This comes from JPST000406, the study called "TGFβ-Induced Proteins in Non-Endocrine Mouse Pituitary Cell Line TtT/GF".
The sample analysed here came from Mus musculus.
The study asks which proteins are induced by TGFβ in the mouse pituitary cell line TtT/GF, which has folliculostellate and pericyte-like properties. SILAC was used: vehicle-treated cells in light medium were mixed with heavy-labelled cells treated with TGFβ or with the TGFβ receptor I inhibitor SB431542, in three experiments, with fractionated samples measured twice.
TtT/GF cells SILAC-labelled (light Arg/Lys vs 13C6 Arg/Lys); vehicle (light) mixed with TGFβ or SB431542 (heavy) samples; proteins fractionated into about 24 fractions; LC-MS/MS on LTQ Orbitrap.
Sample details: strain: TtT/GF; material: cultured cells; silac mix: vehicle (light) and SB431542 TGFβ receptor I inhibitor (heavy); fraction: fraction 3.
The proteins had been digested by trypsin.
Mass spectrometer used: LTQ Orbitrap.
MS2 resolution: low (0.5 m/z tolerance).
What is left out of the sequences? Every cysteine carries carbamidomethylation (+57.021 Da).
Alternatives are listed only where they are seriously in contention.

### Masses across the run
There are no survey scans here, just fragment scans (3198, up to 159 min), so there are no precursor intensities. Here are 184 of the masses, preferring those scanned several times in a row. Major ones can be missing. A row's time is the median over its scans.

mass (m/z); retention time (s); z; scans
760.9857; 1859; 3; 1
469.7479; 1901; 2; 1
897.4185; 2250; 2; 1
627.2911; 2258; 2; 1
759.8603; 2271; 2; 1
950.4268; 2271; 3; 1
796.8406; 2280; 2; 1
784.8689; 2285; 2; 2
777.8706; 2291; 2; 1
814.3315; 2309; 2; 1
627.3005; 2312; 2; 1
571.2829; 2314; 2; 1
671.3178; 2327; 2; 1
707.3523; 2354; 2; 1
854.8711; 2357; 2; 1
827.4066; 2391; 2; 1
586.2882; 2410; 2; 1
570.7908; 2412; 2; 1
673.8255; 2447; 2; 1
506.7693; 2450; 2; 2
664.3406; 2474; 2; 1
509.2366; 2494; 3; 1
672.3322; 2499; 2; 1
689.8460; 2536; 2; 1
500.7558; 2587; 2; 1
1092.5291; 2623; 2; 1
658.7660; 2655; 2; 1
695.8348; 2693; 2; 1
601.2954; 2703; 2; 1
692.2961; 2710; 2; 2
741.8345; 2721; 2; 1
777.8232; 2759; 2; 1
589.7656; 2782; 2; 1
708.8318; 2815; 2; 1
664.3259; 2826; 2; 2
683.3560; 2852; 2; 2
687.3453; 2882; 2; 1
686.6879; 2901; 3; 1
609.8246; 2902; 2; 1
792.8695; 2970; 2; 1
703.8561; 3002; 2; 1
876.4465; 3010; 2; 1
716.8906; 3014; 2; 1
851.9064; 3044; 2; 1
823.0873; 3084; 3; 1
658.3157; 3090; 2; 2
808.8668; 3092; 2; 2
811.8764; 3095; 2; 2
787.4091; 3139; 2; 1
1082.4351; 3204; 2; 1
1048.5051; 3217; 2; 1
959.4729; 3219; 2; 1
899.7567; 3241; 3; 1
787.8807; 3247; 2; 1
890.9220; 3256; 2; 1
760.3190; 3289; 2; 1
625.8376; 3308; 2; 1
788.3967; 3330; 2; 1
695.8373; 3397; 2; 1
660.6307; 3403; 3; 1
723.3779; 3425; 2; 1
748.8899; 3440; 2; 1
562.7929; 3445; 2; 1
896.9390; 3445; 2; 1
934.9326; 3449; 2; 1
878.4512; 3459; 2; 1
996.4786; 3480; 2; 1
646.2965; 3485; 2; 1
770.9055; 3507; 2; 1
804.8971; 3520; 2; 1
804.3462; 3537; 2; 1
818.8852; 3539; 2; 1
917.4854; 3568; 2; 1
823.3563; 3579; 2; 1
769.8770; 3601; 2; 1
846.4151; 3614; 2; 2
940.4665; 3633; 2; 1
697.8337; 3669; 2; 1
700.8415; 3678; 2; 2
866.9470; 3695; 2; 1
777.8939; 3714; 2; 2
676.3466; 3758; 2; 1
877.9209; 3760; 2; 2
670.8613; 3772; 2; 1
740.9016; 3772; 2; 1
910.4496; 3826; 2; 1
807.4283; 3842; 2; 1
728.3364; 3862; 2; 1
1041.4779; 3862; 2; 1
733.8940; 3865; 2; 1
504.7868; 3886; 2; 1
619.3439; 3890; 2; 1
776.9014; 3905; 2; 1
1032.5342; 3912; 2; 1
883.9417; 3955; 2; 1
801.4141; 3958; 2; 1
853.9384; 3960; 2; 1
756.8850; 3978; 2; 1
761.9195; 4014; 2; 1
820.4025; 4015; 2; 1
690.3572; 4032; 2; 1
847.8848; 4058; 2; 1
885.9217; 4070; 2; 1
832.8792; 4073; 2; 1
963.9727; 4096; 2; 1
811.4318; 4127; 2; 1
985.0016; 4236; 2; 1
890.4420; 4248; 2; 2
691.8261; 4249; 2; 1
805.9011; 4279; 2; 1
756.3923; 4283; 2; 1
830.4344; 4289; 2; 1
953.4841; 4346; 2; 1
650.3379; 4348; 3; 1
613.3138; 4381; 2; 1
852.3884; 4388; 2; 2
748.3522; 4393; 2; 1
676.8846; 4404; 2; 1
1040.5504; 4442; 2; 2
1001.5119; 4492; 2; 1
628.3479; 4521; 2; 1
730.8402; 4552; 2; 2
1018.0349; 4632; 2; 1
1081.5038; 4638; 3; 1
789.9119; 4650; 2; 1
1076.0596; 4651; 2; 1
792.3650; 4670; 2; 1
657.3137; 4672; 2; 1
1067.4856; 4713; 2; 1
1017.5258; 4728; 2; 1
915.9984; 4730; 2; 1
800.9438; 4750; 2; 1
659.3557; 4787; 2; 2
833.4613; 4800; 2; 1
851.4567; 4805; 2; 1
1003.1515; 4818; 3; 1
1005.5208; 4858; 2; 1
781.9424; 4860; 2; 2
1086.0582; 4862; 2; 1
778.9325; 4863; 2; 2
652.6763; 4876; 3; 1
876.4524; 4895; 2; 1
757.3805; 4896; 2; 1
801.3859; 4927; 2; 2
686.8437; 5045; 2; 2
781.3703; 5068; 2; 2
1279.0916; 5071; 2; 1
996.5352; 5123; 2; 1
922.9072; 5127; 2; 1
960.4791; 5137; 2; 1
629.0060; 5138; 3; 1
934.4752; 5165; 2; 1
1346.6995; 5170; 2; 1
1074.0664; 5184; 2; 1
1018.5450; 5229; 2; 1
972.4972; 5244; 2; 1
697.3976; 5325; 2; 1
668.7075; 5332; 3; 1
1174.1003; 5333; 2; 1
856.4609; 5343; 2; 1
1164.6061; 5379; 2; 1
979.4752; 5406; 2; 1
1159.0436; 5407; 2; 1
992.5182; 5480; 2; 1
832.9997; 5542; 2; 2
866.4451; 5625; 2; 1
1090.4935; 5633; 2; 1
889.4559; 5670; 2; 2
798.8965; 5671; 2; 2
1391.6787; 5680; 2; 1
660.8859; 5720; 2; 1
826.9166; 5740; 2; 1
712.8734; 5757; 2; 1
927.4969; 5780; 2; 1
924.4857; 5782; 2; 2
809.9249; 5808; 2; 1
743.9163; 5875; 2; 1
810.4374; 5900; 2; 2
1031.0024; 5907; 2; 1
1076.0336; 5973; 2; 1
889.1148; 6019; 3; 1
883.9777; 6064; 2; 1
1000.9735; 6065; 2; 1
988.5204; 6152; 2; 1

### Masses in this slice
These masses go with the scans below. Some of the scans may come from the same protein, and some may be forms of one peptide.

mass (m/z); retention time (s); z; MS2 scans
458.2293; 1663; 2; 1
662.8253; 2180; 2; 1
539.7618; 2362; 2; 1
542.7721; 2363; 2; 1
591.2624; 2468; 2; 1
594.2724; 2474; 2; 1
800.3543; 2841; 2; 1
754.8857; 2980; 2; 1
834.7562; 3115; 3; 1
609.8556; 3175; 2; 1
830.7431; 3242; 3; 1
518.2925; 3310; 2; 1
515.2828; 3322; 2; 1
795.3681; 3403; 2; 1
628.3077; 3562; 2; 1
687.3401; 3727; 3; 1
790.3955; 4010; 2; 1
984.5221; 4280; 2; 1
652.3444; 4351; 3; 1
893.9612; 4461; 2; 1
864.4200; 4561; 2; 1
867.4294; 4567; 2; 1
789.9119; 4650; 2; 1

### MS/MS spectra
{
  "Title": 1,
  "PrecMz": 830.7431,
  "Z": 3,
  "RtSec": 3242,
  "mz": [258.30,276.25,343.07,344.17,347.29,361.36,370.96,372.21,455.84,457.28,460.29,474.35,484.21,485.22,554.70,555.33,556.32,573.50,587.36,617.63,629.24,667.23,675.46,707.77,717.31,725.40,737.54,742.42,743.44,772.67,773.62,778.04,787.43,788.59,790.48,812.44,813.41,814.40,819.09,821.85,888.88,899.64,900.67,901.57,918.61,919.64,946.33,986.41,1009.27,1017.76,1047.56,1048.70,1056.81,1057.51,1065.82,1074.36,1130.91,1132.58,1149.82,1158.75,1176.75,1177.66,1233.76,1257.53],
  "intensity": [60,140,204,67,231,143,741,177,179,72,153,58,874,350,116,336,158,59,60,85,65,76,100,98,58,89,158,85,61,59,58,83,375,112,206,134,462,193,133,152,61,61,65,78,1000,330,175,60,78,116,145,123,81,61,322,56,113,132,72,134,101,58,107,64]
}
Possible peptides:
* TEIDKPSQMQVTDVQDNSISVR 99%
Protein: Fibronectin (Fn1, P11276)
Matched peaks: [(918.61, "y8"), (919.64, "y8 M+1"), (1065.82, "b19++"), (790.48, "y7"), (343.07, "b6++"), (737.54, "b13++"), (361.36, "y3"), (1158.75, "b10 or b21++"), (1132.58, "y10"), (1017.76, "y9"), (1130.91, "y20++"), (1233.76, "y11"), (675.46, "y6"), (617.63, "y11++"), (778.04, "b14-H2O++"), (1056.81, "b19-H2O++"), (1009.27, "b18++"), (901.57, "y8-NH3"), (667.23, "y12++"), (1149.82, "b21-H2O++"), (1257.53, "b11"), (899.64, "b8"), (587.36, "b5"), (474.35, "y4"), (1074.36, "y19++")]

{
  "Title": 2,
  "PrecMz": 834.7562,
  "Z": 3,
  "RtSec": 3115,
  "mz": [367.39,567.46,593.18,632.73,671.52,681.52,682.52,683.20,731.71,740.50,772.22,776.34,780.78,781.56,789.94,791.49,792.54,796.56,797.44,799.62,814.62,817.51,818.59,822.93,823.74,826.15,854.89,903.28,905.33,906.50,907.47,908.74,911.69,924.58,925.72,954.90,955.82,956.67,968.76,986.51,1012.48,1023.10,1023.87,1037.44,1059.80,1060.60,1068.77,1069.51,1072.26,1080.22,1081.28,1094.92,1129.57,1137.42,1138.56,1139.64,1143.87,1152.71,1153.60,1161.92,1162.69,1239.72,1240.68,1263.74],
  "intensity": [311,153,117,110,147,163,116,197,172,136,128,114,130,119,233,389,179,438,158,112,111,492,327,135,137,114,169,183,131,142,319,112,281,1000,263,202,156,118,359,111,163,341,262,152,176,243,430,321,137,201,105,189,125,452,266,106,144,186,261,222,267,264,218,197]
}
Possible peptides:
* TEIDK(+6.02)PSQMQVTDVQDNSISVR(+6.02) 99%
Protein: Fibronectin (Fn1, P11276)
Matched peaks: [(924.58, "y8"), (796.56, "y7"), (1068.77, "b19++"), (968.76, "b17++"), (367.39, "y3"), (911.69, "b16++"), (1239.72, "y11"), (925.72, "y8 M+1"), (789.94, "b14++"), (1161.92, "b21++"), (1240.68, "y11 M+1"), (1080.22, "y19++"), (683.20, "b12++"), (1263.74, "b11"), (1059.80, "b19-H2O++"), (681.52, "y6"), (797.44, "y7 M+1"), (567.46, "y5"), (740.50, "b13++"), (799.62, "y14++"), (632.73, "b11++")]

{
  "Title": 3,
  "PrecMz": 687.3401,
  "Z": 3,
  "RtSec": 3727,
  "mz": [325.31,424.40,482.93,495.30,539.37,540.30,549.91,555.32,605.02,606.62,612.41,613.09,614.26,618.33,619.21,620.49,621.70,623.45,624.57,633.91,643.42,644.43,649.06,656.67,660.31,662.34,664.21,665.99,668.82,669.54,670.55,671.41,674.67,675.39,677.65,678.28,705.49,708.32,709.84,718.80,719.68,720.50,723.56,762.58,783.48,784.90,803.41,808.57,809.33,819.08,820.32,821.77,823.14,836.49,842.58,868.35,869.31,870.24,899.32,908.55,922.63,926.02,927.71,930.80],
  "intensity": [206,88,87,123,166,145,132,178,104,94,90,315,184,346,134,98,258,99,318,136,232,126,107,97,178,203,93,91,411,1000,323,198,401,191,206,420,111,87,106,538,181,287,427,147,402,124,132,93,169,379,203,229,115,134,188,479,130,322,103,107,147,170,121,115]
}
Possible peptides:
* ALHEQEIDCQLVEAVDGK(+6.02) 99%
Protein: Procollagen galactosyltransferase 1 (Colgalt1, Q8K297)
Matched peaks: [(669.54, "b11++"), (718.80, "b12++"), (868.35, "b15++"), (723.56, "y7"), (783.48, "b13++"), (819.08, "b14++"), (870.24, "y15++"), (624.57, "y6"), (613.09, "b10++"), (325.31, "y3"), (926.02, "b16++"), (836.49, "y8"), (495.30, "y5"), (424.40, "y4"), (482.93, "y9++")]

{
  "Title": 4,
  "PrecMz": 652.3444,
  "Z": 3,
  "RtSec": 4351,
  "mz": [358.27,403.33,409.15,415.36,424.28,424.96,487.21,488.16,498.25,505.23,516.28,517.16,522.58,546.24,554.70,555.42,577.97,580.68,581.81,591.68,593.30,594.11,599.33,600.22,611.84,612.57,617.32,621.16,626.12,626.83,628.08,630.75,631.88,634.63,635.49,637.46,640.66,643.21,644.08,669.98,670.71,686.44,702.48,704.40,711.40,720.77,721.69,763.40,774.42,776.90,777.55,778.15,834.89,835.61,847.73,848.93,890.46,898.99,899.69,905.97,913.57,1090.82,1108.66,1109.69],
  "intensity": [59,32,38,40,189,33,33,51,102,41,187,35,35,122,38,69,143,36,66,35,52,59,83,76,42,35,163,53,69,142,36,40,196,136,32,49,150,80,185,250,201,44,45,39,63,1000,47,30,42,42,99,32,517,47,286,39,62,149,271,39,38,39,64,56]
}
Possible peptides:
* GTEDITSPHGIPLDLLDR(+6.02) 99%
Protein: RuvB-like 1 (Ruvbl1, P60122)
Matched peaks: [(720.77, "y13++"), (834.89, "y15++"), (847.73, "y7"), (669.98, "y12++"), (424.28, "y7++"), (516.28, "b5"), (617.32, "b6"), (898.99, "y16++"), (577.97, "y10++"), (626.83, "y11++"), (498.25, "b10++ or b5-H2O"), (599.33, "b6-H2O"), (1108.66, "b11"), (1109.69, "b11 M+1"), (637.46, "y5"), (686.44, "b7-H2O"), (848.93, "y7 M+1"), (704.40, "b7"), (409.15, "y3"), (517.16, "b5 M+1"), (403.33, "b4")]

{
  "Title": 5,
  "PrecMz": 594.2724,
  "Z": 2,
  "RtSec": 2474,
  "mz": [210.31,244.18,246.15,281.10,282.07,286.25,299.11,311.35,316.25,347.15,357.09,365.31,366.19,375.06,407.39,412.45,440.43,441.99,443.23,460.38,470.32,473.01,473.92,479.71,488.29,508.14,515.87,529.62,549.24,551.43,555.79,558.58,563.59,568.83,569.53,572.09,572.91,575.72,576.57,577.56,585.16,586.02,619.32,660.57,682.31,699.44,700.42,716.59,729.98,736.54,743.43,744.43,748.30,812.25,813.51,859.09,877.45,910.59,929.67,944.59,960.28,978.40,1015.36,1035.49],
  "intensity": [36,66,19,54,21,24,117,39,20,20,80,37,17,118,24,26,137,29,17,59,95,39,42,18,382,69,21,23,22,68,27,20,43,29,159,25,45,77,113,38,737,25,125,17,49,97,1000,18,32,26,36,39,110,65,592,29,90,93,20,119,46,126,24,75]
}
Possible peptides:
* GDAMIMEETGK(+6.02) 99%
Protein: Proliferation-associated protein 2G4 (Pa2g4, P50580)
Matched peaks: [(700.42, "y6"), (585.16, "precursor-H2O++"), (813.51, "y7"), (488.29, "b5"), (569.53, "y5"), (440.43, "y4"), (978.40, "b9"), (619.32, "b6"), (944.59, "y8"), (375.06, "b4"), (748.30, "b7"), (470.32, "b5-H2O"), (877.45, "b8"), (1035.49, "b10"), (551.43, "y5-H2O"), (244.18, "b3"), (682.31, "y6-H2O"), (311.35, "y3"), (210.31, "y2"), (407.39, "y7++"), (347.15, "a4")]

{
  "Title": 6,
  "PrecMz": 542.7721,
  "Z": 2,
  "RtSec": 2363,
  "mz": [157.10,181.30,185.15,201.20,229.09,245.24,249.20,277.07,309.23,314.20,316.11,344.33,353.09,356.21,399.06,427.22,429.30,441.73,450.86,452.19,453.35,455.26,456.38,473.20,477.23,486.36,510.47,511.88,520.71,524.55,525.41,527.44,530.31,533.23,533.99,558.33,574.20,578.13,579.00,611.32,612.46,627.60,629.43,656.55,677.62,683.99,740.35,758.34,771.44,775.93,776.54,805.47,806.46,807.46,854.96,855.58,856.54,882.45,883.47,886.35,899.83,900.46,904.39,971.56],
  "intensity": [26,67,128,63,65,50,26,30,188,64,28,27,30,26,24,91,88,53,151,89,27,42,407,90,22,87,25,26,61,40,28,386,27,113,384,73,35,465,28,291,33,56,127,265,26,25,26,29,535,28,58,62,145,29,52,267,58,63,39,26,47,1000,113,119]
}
Possible peptides:
* LAEDEAFQR(+6.02) 99%
Protein: Plectin (Plec, Q9QXS1)
Matched peaks: [(900.46, "y7"), (771.44, "y6"), (456.38, "y3"), (527.44, "y4"), (533.99, "precursor-H2O++"), (611.32, "b6-H2O"), (656.55, "y5"), (309.23, "y2"), (450.86, "y7++"), (185.15, "b2"), (629.43, "b6"), (971.56, "y8"), (904.39, "b8"), (429.30, "b4"), (486.36, "y8++"), (558.33, "b5"), (181.30, "y1"), (314.20, "b3"), (882.45, "y7-H2O"), (776.54, "b7"), (612.46, "b6-H2O M+1"), (758.34, "b7-H2O"), (530.31, "a5"), (510.47, "y4-NH3")]

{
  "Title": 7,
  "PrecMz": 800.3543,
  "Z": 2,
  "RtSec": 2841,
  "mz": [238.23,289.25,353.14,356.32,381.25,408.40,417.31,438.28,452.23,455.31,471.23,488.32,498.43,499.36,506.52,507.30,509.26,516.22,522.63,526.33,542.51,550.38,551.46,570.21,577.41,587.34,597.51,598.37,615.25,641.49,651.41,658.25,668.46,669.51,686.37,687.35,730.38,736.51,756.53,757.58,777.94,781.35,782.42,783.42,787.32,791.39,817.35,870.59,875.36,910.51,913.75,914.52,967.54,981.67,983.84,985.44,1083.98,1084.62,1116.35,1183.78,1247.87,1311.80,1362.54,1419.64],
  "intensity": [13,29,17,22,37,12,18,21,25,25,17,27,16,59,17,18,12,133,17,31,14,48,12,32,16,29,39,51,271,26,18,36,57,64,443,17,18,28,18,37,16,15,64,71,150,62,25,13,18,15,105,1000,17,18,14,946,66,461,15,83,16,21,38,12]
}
Possible peptides:
* AGCQVVAPSDMMDGR(+6.02) 99%
Protein: Delta-aminolevulinic acid dehydratase (Alad, P10518)
Matched peaks: [(914.52, "y8"), (985.44, "y9"), (1084.62, "y10"), (686.37, "b7"), (615.25, "y5 or b6"), (516.22, "b5"), (1183.78, "y11"), (783.42, "b8"), (791.39, "precursor-H2O++"), (499.36, "b5-NH3"), (668.46, "b7-H2O"), (598.37, "b6-NH3"), (1362.54, "b13"), (587.34, "a6"), (289.25, "b3"), (736.51, "y13++"), (488.32, "a5"), (817.35, "y7"), (687.35, "b7 M+1"), (238.23, "y2")]

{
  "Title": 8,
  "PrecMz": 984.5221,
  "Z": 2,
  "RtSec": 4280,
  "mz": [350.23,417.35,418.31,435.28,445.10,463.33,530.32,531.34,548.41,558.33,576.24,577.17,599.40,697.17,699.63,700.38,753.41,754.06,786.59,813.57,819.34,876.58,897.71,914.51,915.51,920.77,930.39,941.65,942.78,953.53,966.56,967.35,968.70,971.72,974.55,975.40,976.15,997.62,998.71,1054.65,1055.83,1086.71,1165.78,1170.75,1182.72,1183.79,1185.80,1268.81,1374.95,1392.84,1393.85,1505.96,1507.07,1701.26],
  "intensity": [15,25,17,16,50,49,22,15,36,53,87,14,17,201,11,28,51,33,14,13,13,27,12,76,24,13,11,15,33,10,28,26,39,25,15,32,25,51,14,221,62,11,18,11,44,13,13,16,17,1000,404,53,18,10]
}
Possible peptides:
* EGYIIPLQGPSLTTTESR(+6.02) 99%
Protein: Lysosomal alpha-glucosidase (Gaa, P70699)
Matched peaks: [(1392.84, "y13"), (1393.85, "y13 M+1"), (1054.65, "y10"), (697.17, "y13++"), (576.24, "b5"), (914.51, "b8"), (1055.83, "y10 M+1"), (558.33, "b5-H2O"), (1505.96, "y14"), (997.62, "y9"), (753.41, "y14++"), (463.33, "b4"), (1182.72, "y11"), (548.41, "a5"), (700.38, "y6"), (971.72, "b9"), (915.51, "b8 M+1"), (1507.07, "y14 M+1"), (599.40, "y5"), (1268.81, "b12"), (350.23, "b3"), (998.71, "y9 M+1"), (577.17, "b5 M+1"), (813.57, "y7"), (1183.79, "y11 M+1")]

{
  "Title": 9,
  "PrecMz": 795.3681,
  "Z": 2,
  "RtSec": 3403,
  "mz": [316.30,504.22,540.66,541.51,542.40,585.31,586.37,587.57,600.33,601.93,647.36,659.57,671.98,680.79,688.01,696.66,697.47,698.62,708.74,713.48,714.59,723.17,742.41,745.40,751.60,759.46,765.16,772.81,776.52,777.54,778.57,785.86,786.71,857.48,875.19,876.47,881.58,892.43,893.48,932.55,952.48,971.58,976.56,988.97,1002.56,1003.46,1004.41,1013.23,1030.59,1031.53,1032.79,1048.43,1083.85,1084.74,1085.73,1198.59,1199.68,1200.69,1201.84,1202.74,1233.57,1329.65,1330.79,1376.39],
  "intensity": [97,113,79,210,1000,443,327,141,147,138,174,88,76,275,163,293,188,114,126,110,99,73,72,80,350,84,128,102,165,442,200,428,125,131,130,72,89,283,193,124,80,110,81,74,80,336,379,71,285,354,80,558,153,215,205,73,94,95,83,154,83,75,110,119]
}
Possible peptides:
* VCMDLNDTVPEYK(+6.02) 99%
Protein: Guanine deaminase (Gda, Q9R111)
Matched peaks: [(542.40, "y4"), (1048.43, "b9"), (785.86, "precursor-H2O++"), (1031.53, "b9-NH3"), (1030.59, "b9-H2O"), (1084.74, "y9"), (600.33, "y10++"), (857.48, "y7"), (932.55, "b8-NH3"), (1330.79, "y11"), (971.58, "y8"), (316.30, "y2"), (1199.68, "y10"), (742.41, "y6")]

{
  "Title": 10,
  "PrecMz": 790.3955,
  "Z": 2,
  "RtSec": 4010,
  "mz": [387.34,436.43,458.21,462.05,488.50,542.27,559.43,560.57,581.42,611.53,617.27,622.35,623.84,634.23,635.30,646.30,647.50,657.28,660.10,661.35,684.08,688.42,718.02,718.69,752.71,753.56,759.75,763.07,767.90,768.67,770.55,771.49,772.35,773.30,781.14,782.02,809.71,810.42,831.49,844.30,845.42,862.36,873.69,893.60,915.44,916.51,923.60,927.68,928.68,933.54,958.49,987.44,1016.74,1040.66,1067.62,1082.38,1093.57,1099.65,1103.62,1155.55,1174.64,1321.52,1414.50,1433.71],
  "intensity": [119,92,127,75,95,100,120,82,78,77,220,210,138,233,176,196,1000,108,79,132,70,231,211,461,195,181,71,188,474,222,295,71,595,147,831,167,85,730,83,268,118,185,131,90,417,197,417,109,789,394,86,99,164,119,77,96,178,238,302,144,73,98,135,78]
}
Possible peptides:
* EGFFGNPLAPNPADK(+6.02) 99%
Protein: Laminin subunit gamma-1 (Lamc1, P02468)
Matched peaks: [(647.50, "y6"), (781.14, "precursor-H2O++"), (928.68, "y9"), (718.69, "y7"), (915.44, "b9-H2O"), (933.54, "b9"), (1099.65, "y11"), (634.23, "b6-H2O"), (862.36, "b8"), (623.84, "y12++"), (436.43, "y4"), (831.49, "y8"), (1433.71, "y14-NH3")]

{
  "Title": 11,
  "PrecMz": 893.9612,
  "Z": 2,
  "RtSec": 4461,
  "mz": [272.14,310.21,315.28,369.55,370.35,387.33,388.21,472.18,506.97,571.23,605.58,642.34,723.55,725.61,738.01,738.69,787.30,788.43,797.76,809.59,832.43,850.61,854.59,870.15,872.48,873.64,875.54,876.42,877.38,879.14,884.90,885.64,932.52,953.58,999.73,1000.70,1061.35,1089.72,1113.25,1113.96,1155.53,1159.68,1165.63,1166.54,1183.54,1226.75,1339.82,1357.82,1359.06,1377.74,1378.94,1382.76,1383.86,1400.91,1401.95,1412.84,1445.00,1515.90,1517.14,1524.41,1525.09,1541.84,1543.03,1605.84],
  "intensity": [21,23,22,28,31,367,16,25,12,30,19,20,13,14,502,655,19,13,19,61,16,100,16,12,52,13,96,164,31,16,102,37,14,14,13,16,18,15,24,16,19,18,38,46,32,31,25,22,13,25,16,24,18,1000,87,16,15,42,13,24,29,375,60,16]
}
Possible peptides:
* RDDPSGQMLLLLSDAR 99%
Protein: Plectin (Plec, Q9QXS1)
Matched peaks: [(1400.91, "y13"), (1541.84, "b14"), (387.33, "b3"), (884.90, "precursor-H2O++"), (1401.95, "y13 M+1"), (1543.03, "b14 M+1"), (1515.90, "y14"), (370.35, "b3-NH3"), (1226.75, "b11"), (571.23, "b5"), (1339.82, "b12"), (1382.76, "y13-H2O"), (272.14, "b2"), (388.21, "b3 M+1")]

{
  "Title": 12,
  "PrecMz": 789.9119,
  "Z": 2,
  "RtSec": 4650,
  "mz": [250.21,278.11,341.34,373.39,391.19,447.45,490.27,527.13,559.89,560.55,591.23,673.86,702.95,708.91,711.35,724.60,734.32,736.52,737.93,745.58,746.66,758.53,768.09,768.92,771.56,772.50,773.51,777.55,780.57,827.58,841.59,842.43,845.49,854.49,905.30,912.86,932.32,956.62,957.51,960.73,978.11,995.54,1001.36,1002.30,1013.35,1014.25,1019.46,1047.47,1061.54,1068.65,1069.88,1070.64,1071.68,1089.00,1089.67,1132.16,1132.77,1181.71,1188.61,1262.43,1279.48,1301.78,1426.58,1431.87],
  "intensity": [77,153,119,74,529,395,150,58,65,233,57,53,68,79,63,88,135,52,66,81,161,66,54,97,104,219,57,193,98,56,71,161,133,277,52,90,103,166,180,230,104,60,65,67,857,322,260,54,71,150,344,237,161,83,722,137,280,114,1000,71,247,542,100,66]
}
Possible peptides:
* NYIVEDGDIIFFK(+6.02) 99%
Protein: Obg-like ATPase 1 (Ola1, Q9CZ30)
Matched peaks: [(1188.61, "y10"), (1089.67, "y9"), (1301.78, "y11"), (391.19, "b3"), (447.45, "y3"), (1132.77, "b10"), (1019.46, "b9"), (1279.48, "b11"), (560.55, "y4"), (960.73, "y8"), (278.11, "b2"), (490.27, "b4"), (734.32, "b6"), (845.49, "y7"), (771.56, "y6-NH3"), (1426.58, "b12"), (250.21, "a2"), (373.39, "b3-H2O"), (1002.30, "b9-NH3"), (1001.36, "b9-H2O"), (591.23, "a5"), (827.58, "y7-H2O")]

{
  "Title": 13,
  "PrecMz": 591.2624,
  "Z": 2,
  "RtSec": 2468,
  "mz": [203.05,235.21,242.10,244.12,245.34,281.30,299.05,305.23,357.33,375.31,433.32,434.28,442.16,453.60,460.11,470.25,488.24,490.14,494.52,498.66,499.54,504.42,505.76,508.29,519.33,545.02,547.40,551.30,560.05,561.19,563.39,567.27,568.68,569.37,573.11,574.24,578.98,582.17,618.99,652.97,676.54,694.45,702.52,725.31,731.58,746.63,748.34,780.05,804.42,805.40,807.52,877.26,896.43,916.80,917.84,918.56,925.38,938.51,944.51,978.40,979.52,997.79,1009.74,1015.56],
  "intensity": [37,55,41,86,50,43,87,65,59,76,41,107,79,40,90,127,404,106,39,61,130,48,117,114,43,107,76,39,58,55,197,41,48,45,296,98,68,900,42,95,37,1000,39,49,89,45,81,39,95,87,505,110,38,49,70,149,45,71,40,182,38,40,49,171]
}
Against scan 5, the neutral mass is about 6.02 Da lighter. Shared peaks include scan 5's b3, b4, b5, b7, b8 and b9. Shifted by that mass: scan 5's y3 to 305.23, y4 to 434.28, y5 to 563.39, y6 to 694.45, y7 to 807.52.
Possible peptides:
* GDAMIMEETGK 99%
Protein: Proliferation-associated protein 2G4 (Pa2g4, P50580)
Matched peaks: [(694.45, "y6"), (582.17, "precursor-H2O++"), (807.52, "y7"), (488.24, "b5"), (563.39, "y5"), (978.40, "b9"), (470.25, "b5-H2O"), (877.26, "b8"), (434.28, "y4"), (244.12, "b3"), (748.34, "b7"), (375.31, "b4"), (938.51, "y8"), (305.23, "y3"), (979.52, "b9 M+1")]

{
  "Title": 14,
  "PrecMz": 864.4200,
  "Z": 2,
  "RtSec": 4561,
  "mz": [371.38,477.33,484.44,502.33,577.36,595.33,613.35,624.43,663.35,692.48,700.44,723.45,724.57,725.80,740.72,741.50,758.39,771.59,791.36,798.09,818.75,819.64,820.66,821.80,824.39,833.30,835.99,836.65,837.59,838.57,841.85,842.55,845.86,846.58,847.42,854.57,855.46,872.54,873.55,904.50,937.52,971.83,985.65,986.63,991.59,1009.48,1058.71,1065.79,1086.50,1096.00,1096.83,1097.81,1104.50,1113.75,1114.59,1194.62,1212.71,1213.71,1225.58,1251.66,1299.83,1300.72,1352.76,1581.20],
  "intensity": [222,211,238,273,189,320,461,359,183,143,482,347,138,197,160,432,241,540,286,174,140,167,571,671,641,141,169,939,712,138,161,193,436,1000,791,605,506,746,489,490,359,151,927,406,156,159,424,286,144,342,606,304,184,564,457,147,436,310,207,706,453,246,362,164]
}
Possible peptides:
* DPYTGEQISLFQAMK 99%
Protein: Plectin (Plec, Q9QXS1)
Matched peaks: [(1251.66, "y11"), (824.39, "y7"), (904.50, "b8"), (1352.76, "y12"), (624.43, "y5"), (937.52, "y8"), (791.36, "b7"), (1065.79, "y9"), (758.39, "y13++"), (477.33, "y4 or b4"), (1104.50, "b10"), (663.35, "b6"), (798.09, "y14-H2O++"), (991.59, "b9"), (1194.62, "y10"), (1086.50, "b10-H2O")]

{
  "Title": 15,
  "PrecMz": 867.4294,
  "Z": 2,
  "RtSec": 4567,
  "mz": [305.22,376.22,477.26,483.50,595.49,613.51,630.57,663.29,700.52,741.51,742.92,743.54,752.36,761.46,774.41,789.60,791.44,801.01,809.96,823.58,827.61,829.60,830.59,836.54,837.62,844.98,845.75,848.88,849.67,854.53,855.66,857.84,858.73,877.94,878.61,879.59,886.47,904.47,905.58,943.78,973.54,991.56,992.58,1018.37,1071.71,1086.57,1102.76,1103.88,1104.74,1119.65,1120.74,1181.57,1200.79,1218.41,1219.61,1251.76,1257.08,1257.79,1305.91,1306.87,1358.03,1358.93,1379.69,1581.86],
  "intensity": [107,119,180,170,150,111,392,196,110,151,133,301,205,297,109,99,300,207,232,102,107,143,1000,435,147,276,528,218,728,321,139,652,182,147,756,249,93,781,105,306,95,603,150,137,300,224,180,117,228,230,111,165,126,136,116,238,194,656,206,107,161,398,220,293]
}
Compared with scan 14, the neutral mass is about 6.02 Da heavier. Recurring here: scan 14's b6, b7, b8, b9 and b10. Moved by the same mass: scan 14's y5 to 630.57, y7 to 830.59, y8 to 943.78, y9 to 1071.71, y10 to 1200.79.
Possible peptides:
* DPYTGEQISLFQAMK(+6.02) 99%
Protein: Plectin (Plec, Q9QXS1)
Matched peaks: [(830.59, "y7"), (904.47, "b8"), (1257.79, "y11"), (991.56, "b9"), (1358.93, "y12"), (630.57, "y5"), (943.78, "y8"), (743.54, "y6"), (791.44, "b7"), (1071.71, "y9"), (761.46, "y13++"), (1581.86, "b14"), (1251.76, "b11"), (809.96, "y14++"), (1104.74, "b10"), (1086.57, "b10-H2O"), (1379.69, "b12"), (663.29, "b6"), (477.26, "b4"), (483.50, "y4"), (992.58, "b9 M+1"), (1200.79, "y10"), (376.22, "b3"), (613.51, "y5-NH3"), (774.41, "b7-NH3"), (905.58, "b8 M+1"), (973.54, "b9-H2O"), (886.47, "b8-H2O")]

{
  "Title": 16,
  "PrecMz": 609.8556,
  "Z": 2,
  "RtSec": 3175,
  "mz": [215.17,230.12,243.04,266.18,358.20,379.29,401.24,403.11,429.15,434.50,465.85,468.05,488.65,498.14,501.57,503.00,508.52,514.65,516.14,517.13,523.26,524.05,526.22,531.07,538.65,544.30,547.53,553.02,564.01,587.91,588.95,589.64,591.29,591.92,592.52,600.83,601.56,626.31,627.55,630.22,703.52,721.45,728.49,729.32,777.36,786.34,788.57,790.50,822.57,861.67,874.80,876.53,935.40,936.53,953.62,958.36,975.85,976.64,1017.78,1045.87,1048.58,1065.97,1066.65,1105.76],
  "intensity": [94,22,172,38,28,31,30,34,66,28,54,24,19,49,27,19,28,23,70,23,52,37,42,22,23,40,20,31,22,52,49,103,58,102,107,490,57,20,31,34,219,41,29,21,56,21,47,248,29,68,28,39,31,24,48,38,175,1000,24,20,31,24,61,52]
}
Possible peptides:
* IEDASNPLLLK(+6.02) 99%
Protein: MAP kinase-activated protein kinase 2 (Mapkapk2, P49138)
Matched peaks: [(976.64, "y9"), (600.83, "precursor-H2O++"), (790.50, "y7"), (703.52, "y6"), (243.04, "b2"), (589.64, "y5"), (215.17, "a2"), (516.14, "b5"), (861.67, "y8"), (429.15, "b4"), (1066.65, "b10"), (1105.76, "y10"), (953.62, "b9"), (266.18, "y2"), (630.22, "b6"), (1048.58, "b10-H2O"), (379.29, "y3"), (401.24, "a4"), (822.57, "b8-H2O"), (358.20, "b3"), (517.13, "b5 M+1")]

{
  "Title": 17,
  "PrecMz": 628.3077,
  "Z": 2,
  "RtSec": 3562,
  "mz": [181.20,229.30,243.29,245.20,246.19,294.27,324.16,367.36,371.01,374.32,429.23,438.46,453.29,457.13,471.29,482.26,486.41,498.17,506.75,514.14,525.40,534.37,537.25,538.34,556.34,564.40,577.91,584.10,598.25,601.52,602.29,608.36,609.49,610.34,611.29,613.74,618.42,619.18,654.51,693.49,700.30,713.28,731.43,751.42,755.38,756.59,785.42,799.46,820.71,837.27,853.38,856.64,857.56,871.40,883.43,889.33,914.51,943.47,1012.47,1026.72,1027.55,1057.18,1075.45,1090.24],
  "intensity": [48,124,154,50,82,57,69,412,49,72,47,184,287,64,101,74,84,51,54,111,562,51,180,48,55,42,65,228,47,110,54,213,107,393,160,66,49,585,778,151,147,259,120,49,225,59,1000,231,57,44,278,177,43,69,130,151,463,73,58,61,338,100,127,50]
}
Possible peptides:
* EVLEMESAWR(+6.02) 99%
Protein: Plectin (Plec, Q9QXS1)
Matched peaks: [(785.42, "y6"), (654.51, "y5"), (619.18, "precursor-H2O++"), (525.40, "y4"), (914.51, "y7"), (367.36, "y2"), (1027.55, "y8"), (453.29, "b4-H2O"), (713.28, "b6-H2O"), (438.46, "y3"), (889.33, "b8"), (1075.45, "b9"), (229.30, "b2"), (731.43, "b6"), (471.29, "b4"), (871.40, "b8-H2O"), (324.16, "b3-H2O"), (181.20, "y1")]

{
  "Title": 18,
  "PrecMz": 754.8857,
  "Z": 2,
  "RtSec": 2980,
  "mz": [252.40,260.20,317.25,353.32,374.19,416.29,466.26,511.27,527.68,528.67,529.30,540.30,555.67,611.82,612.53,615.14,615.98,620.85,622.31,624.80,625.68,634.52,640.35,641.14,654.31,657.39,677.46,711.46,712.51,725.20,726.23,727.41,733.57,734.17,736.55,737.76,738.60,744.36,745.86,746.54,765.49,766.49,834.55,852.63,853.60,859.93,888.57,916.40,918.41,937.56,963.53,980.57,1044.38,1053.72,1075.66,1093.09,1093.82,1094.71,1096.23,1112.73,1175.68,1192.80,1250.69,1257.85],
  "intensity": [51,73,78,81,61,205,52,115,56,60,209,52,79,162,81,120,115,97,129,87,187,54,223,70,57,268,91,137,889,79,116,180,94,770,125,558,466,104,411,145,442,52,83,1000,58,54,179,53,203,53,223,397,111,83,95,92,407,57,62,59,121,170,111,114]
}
Possible peptides:
* NSDVLQSPLDSTAR(+6.02) 99%
Protein: Procollagen galactosyltransferase 1 (Colgalt1, Q8K297)
Matched peaks: [(852.63, "y8"), (765.49, "y7"), (745.86, "precursor-H2O++"), (1093.82, "y10"), (980.57, "y9"), (657.39, "b6"), (963.53, "y9-NH3"), (640.35, "b6-NH3"), (529.30, "b5"), (416.29, "b4"), (727.41, "b7-NH3"), (1192.80, "y11"), (1175.68, "y11-NH3"), (511.27, "b5-H2O"), (744.36, "b7"), (1075.66, "y10-H2O"), (834.55, "y8-H2O"), (353.32, "y3"), (317.25, "b3"), (853.60, "y8 M+1"), (1094.71, "y10 M+1"), (937.56, "b9-NH3"), (766.49, "y7 M+1"), (252.40, "y2")]

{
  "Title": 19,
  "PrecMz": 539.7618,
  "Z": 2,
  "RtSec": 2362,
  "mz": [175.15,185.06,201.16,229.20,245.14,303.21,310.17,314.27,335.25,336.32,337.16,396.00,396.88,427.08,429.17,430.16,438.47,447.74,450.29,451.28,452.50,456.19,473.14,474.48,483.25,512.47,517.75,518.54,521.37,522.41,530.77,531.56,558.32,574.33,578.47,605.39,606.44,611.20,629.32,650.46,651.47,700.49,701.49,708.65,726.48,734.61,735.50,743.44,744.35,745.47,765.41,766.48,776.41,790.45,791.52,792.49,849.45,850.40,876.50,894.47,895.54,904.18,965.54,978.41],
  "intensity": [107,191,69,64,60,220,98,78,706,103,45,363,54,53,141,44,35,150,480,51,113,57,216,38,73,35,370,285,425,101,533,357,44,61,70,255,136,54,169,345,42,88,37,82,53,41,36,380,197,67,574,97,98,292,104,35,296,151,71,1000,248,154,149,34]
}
Against scan 6, this peptide measures about 6.02 Da lighter. Shared peaks include that scan's b2, b3, b4, b5, b6 and b7. Moved by the same mass: scan 6's y1 to 175.15, y2 to 303.21, y3 to 450.29, y4 to 521.37, y5 to 650.46.
Possible peptides:
* LAEDEAFQR 99%
Protein: Plectin (Plec, Q9QXS1)
Matched peaks: [(894.47, "y7"), (765.41, "y6"), (530.77, "precursor-H2O++"), (450.29, "y3"), (521.37, "y4"), (650.46, "y5"), (895.54, "y7 M+1"), (303.21, "y2"), (185.06, "b2"), (629.32, "b6"), (447.74, "y7++"), (965.54, "y8"), (429.17, "b4"), (175.15, "y1"), (522.41, "y4 M+1"), (776.41, "b7"), (766.48, "y6 M+1"), (314.27, "b3"), (483.25, "y8++"), (451.28, "y3 M+1"), (558.32, "b5"), (430.16, "b4 M+1"), (651.47, "y5 M+1")]

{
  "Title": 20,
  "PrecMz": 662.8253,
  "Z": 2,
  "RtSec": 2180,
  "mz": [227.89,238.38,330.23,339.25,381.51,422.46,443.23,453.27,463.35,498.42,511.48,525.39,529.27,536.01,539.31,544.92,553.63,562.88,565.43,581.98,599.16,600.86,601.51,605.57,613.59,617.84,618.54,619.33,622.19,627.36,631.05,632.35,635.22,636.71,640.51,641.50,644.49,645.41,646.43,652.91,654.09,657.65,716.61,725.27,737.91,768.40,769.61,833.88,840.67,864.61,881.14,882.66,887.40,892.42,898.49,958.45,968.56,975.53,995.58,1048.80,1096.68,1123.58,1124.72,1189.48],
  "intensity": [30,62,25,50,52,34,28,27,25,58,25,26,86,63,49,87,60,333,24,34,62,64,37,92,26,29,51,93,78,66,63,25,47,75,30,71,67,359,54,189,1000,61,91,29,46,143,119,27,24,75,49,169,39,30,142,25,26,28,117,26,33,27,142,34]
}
Possible peptides:
* TVEINNTDAEGR(+6.02) 99%
Protein: Probable aminopeptidase NPEPL1 (Npepl1, Q6NSR8)
Matched peaks: [(654.09, "precursor-H2O++"), (562.88, "y10++"), (882.66, "y8"), (768.40, "y7"), (1124.72, "y10"), (995.58, "y9"), (529.27, "a5"), (864.61, "y8-H2O"), (238.38, "y2"), (539.31, "b5-H2O"), (887.40, "b8"), (443.23, "b4"), (330.23, "b3"), (958.45, "b9")]

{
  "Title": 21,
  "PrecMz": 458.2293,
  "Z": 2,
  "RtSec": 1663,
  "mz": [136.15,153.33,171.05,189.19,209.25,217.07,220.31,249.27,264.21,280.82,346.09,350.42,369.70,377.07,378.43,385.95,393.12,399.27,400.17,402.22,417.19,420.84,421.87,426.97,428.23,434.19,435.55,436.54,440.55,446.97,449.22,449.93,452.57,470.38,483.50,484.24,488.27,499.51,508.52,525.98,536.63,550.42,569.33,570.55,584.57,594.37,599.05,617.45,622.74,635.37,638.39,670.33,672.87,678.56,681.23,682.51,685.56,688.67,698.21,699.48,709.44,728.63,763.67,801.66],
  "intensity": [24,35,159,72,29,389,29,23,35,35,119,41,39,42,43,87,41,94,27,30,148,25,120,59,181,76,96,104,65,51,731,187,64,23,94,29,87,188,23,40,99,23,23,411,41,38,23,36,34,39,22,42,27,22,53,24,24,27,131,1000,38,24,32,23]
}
Possible peptides:
* TDEAAFQK(+6.02) 99%
Protein: Protein S100-A4 (S100a4, P07091)
Matched peaks: [(699.48, "y6"), (449.22, "precursor-H2O++"), (570.55, "y5"), (217.07, "b2"), (499.51, "y4"), (428.23, "y3"), (417.19, "b4"), (346.09, "b3"), (399.27, "b4-H2O"), (488.27, "b5"), (189.19, "a2"), (635.37, "b6"), (617.45, "b6-H2O"), (153.33, "y1"), (264.21, "y2-NH3"), (400.17, "b4-H2O M+1"), (136.15, "y1-NH3"), (470.38, "b5-H2O")]

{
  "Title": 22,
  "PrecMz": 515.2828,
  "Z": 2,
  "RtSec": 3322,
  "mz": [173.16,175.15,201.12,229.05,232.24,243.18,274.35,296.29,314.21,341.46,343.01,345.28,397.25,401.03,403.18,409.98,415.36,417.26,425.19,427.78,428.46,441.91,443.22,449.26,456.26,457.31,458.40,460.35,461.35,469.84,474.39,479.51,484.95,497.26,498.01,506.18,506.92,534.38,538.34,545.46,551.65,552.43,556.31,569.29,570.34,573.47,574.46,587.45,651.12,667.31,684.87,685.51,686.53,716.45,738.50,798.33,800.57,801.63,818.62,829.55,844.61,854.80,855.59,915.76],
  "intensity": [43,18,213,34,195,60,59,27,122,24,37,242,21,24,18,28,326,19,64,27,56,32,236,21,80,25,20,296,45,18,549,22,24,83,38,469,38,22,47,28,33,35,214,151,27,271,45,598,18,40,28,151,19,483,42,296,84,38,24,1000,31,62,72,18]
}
Possible peptides:
* AELELELGR 99%
Protein: Plectin (Plec, Q9QXS1)
Matched peaks: [(829.55, "y7"), (587.45, "y5"), (474.39, "y4"), (716.45, "y6"), (506.18, "precursor-H2O++"), (415.36, "y7++"), (798.33, "b7"), (345.28, "y3"), (443.22, "b4"), (556.31, "b5"), (201.12, "b2"), (232.24, "y2"), (685.51, "b6"), (314.21, "b3"), (456.26, "y4-H2O"), (855.59, "b8"), (425.19, "b4-H2O"), (538.34, "b5-H2O"), (173.16, "a2"), (667.31, "b6-H2O"), (296.29, "b3-H2O"), (686.53, "b6 M+1"), (175.15, "y1")]

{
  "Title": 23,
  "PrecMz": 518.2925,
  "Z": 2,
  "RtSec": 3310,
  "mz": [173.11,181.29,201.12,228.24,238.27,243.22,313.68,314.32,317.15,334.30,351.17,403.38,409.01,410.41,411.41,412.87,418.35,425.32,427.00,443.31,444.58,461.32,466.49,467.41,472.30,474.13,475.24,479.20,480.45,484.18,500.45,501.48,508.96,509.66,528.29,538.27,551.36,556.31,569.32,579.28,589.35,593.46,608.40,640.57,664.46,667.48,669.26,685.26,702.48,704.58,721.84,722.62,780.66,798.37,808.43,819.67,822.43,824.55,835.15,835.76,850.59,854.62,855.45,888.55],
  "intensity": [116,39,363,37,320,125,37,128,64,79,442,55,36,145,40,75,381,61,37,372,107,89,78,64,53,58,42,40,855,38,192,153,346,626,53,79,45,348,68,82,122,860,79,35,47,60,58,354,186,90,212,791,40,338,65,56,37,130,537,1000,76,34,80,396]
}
Relative to scan 22, the neutral mass is about 6.02 Da heavier. The peaks in common include that scan's b2, b3, b4, b5, b6, b7 and b8. Moved by the same mass: that scan's y1 to 181.29, y2 to 238.27, y3 to 351.17, y4 to 480.45, y5 to 593.46.
Possible peptides:
* AELELELGR(+6.02) 99%
Protein: Plectin (Plec, Q9QXS1)
Matched peaks: [(835.76, "y7"), (593.46, "y5"), (480.45, "y4"), (722.62, "y6"), (509.66, "precursor-H2O++"), (351.17, "y3"), (418.35, "y7++"), (443.31, "b4"), (201.12, "b2"), (685.26, "b6"), (556.31, "b5"), (798.37, "b7"), (238.27, "y2"), (314.32, "b3"), (173.11, "a2"), (704.58, "y6-H2O"), (855.45, "b8"), (334.30, "y3-NH3"), (538.27, "b5-H2O"), (425.32, "b4-H2O"), (667.48, "b6-H2O"), (181.29, "y1")]

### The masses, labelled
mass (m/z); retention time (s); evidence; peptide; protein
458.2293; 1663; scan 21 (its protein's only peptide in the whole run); TDEAAFQK(+6.02); S100a4 (rests on one peptide)
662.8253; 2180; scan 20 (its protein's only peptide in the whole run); TVEINNTDAEGR(+6.02); Npepl1 (rests on one peptide)
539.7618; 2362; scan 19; LAEDEAFQR; Plec
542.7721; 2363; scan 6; LAEDEAFQR(+6.02); Plec
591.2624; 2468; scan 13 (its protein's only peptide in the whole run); GDAMIMEETGK; Pa2g4 (rests on one peptide)
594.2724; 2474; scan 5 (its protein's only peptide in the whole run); GDAMIMEETGK(+6.02); Pa2g4 (rests on one peptide)
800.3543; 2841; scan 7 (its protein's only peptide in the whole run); AGCQVVAPSDMMDGR(+6.02); Alad (rests on one peptide)
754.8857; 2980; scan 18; NSDVLQSPLDSTAR(+6.02); Colgalt1
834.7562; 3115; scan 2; TEIDK(+6.02)PSQMQVTDVQDNSISVR(+6.02); Fn1
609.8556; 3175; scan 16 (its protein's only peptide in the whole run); IEDASNPLLLK(+6.02); Mapkapk2 (rests on one peptide)
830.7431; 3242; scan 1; TEIDKPSQMQVTDVQDNSISVR; Fn1
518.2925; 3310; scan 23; AELELELGR(+6.02); Plec
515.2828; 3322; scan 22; AELELELGR; Plec
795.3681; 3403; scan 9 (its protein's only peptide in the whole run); VCMDLNDTVPEYK(+6.02); Gda (rests on one peptide)
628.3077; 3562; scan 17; EVLEMESAWR(+6.02); Plec
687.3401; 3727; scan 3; ALHEQEIDCQLVEAVDGK(+6.02); Colgalt1
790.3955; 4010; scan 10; EGFFGNPLAPNPADK(+6.02); Lamc1
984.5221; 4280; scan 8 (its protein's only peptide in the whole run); EGYIIPLQGPSLTTTESR(+6.02); Gaa (rests on one peptide)
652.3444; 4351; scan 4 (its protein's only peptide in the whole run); GTEDITSPHGIPLDLLDR(+6.02); Ruvbl1 (rests on one peptide)
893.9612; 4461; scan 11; RDDPSGQMLLLLSDAR; Plec
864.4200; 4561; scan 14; DPYTGEQISLFQAMK; Plec
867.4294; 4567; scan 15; DPYTGEQISLFQAMK(+6.02); Plec
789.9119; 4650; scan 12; NYIVEDGDIIFFK(+6.02); Ola1

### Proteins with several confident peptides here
- Scans 3 and 18: 2 peptides of Procollagen galactosyltransferase 1 (Colgalt1, Q8K297). These scans cover residues 356-373 and 601-614 of its 617 residues.
- Scans 6, 11, 14, 15, 17, 19, 22 and 23: 5 peptides of Plectin (Plec, Q9QXS1). These scans cover residues 2014-2022, 2087-2095, 2923-2937, 3819-3828 and 4010-4025 of its 4691 residues.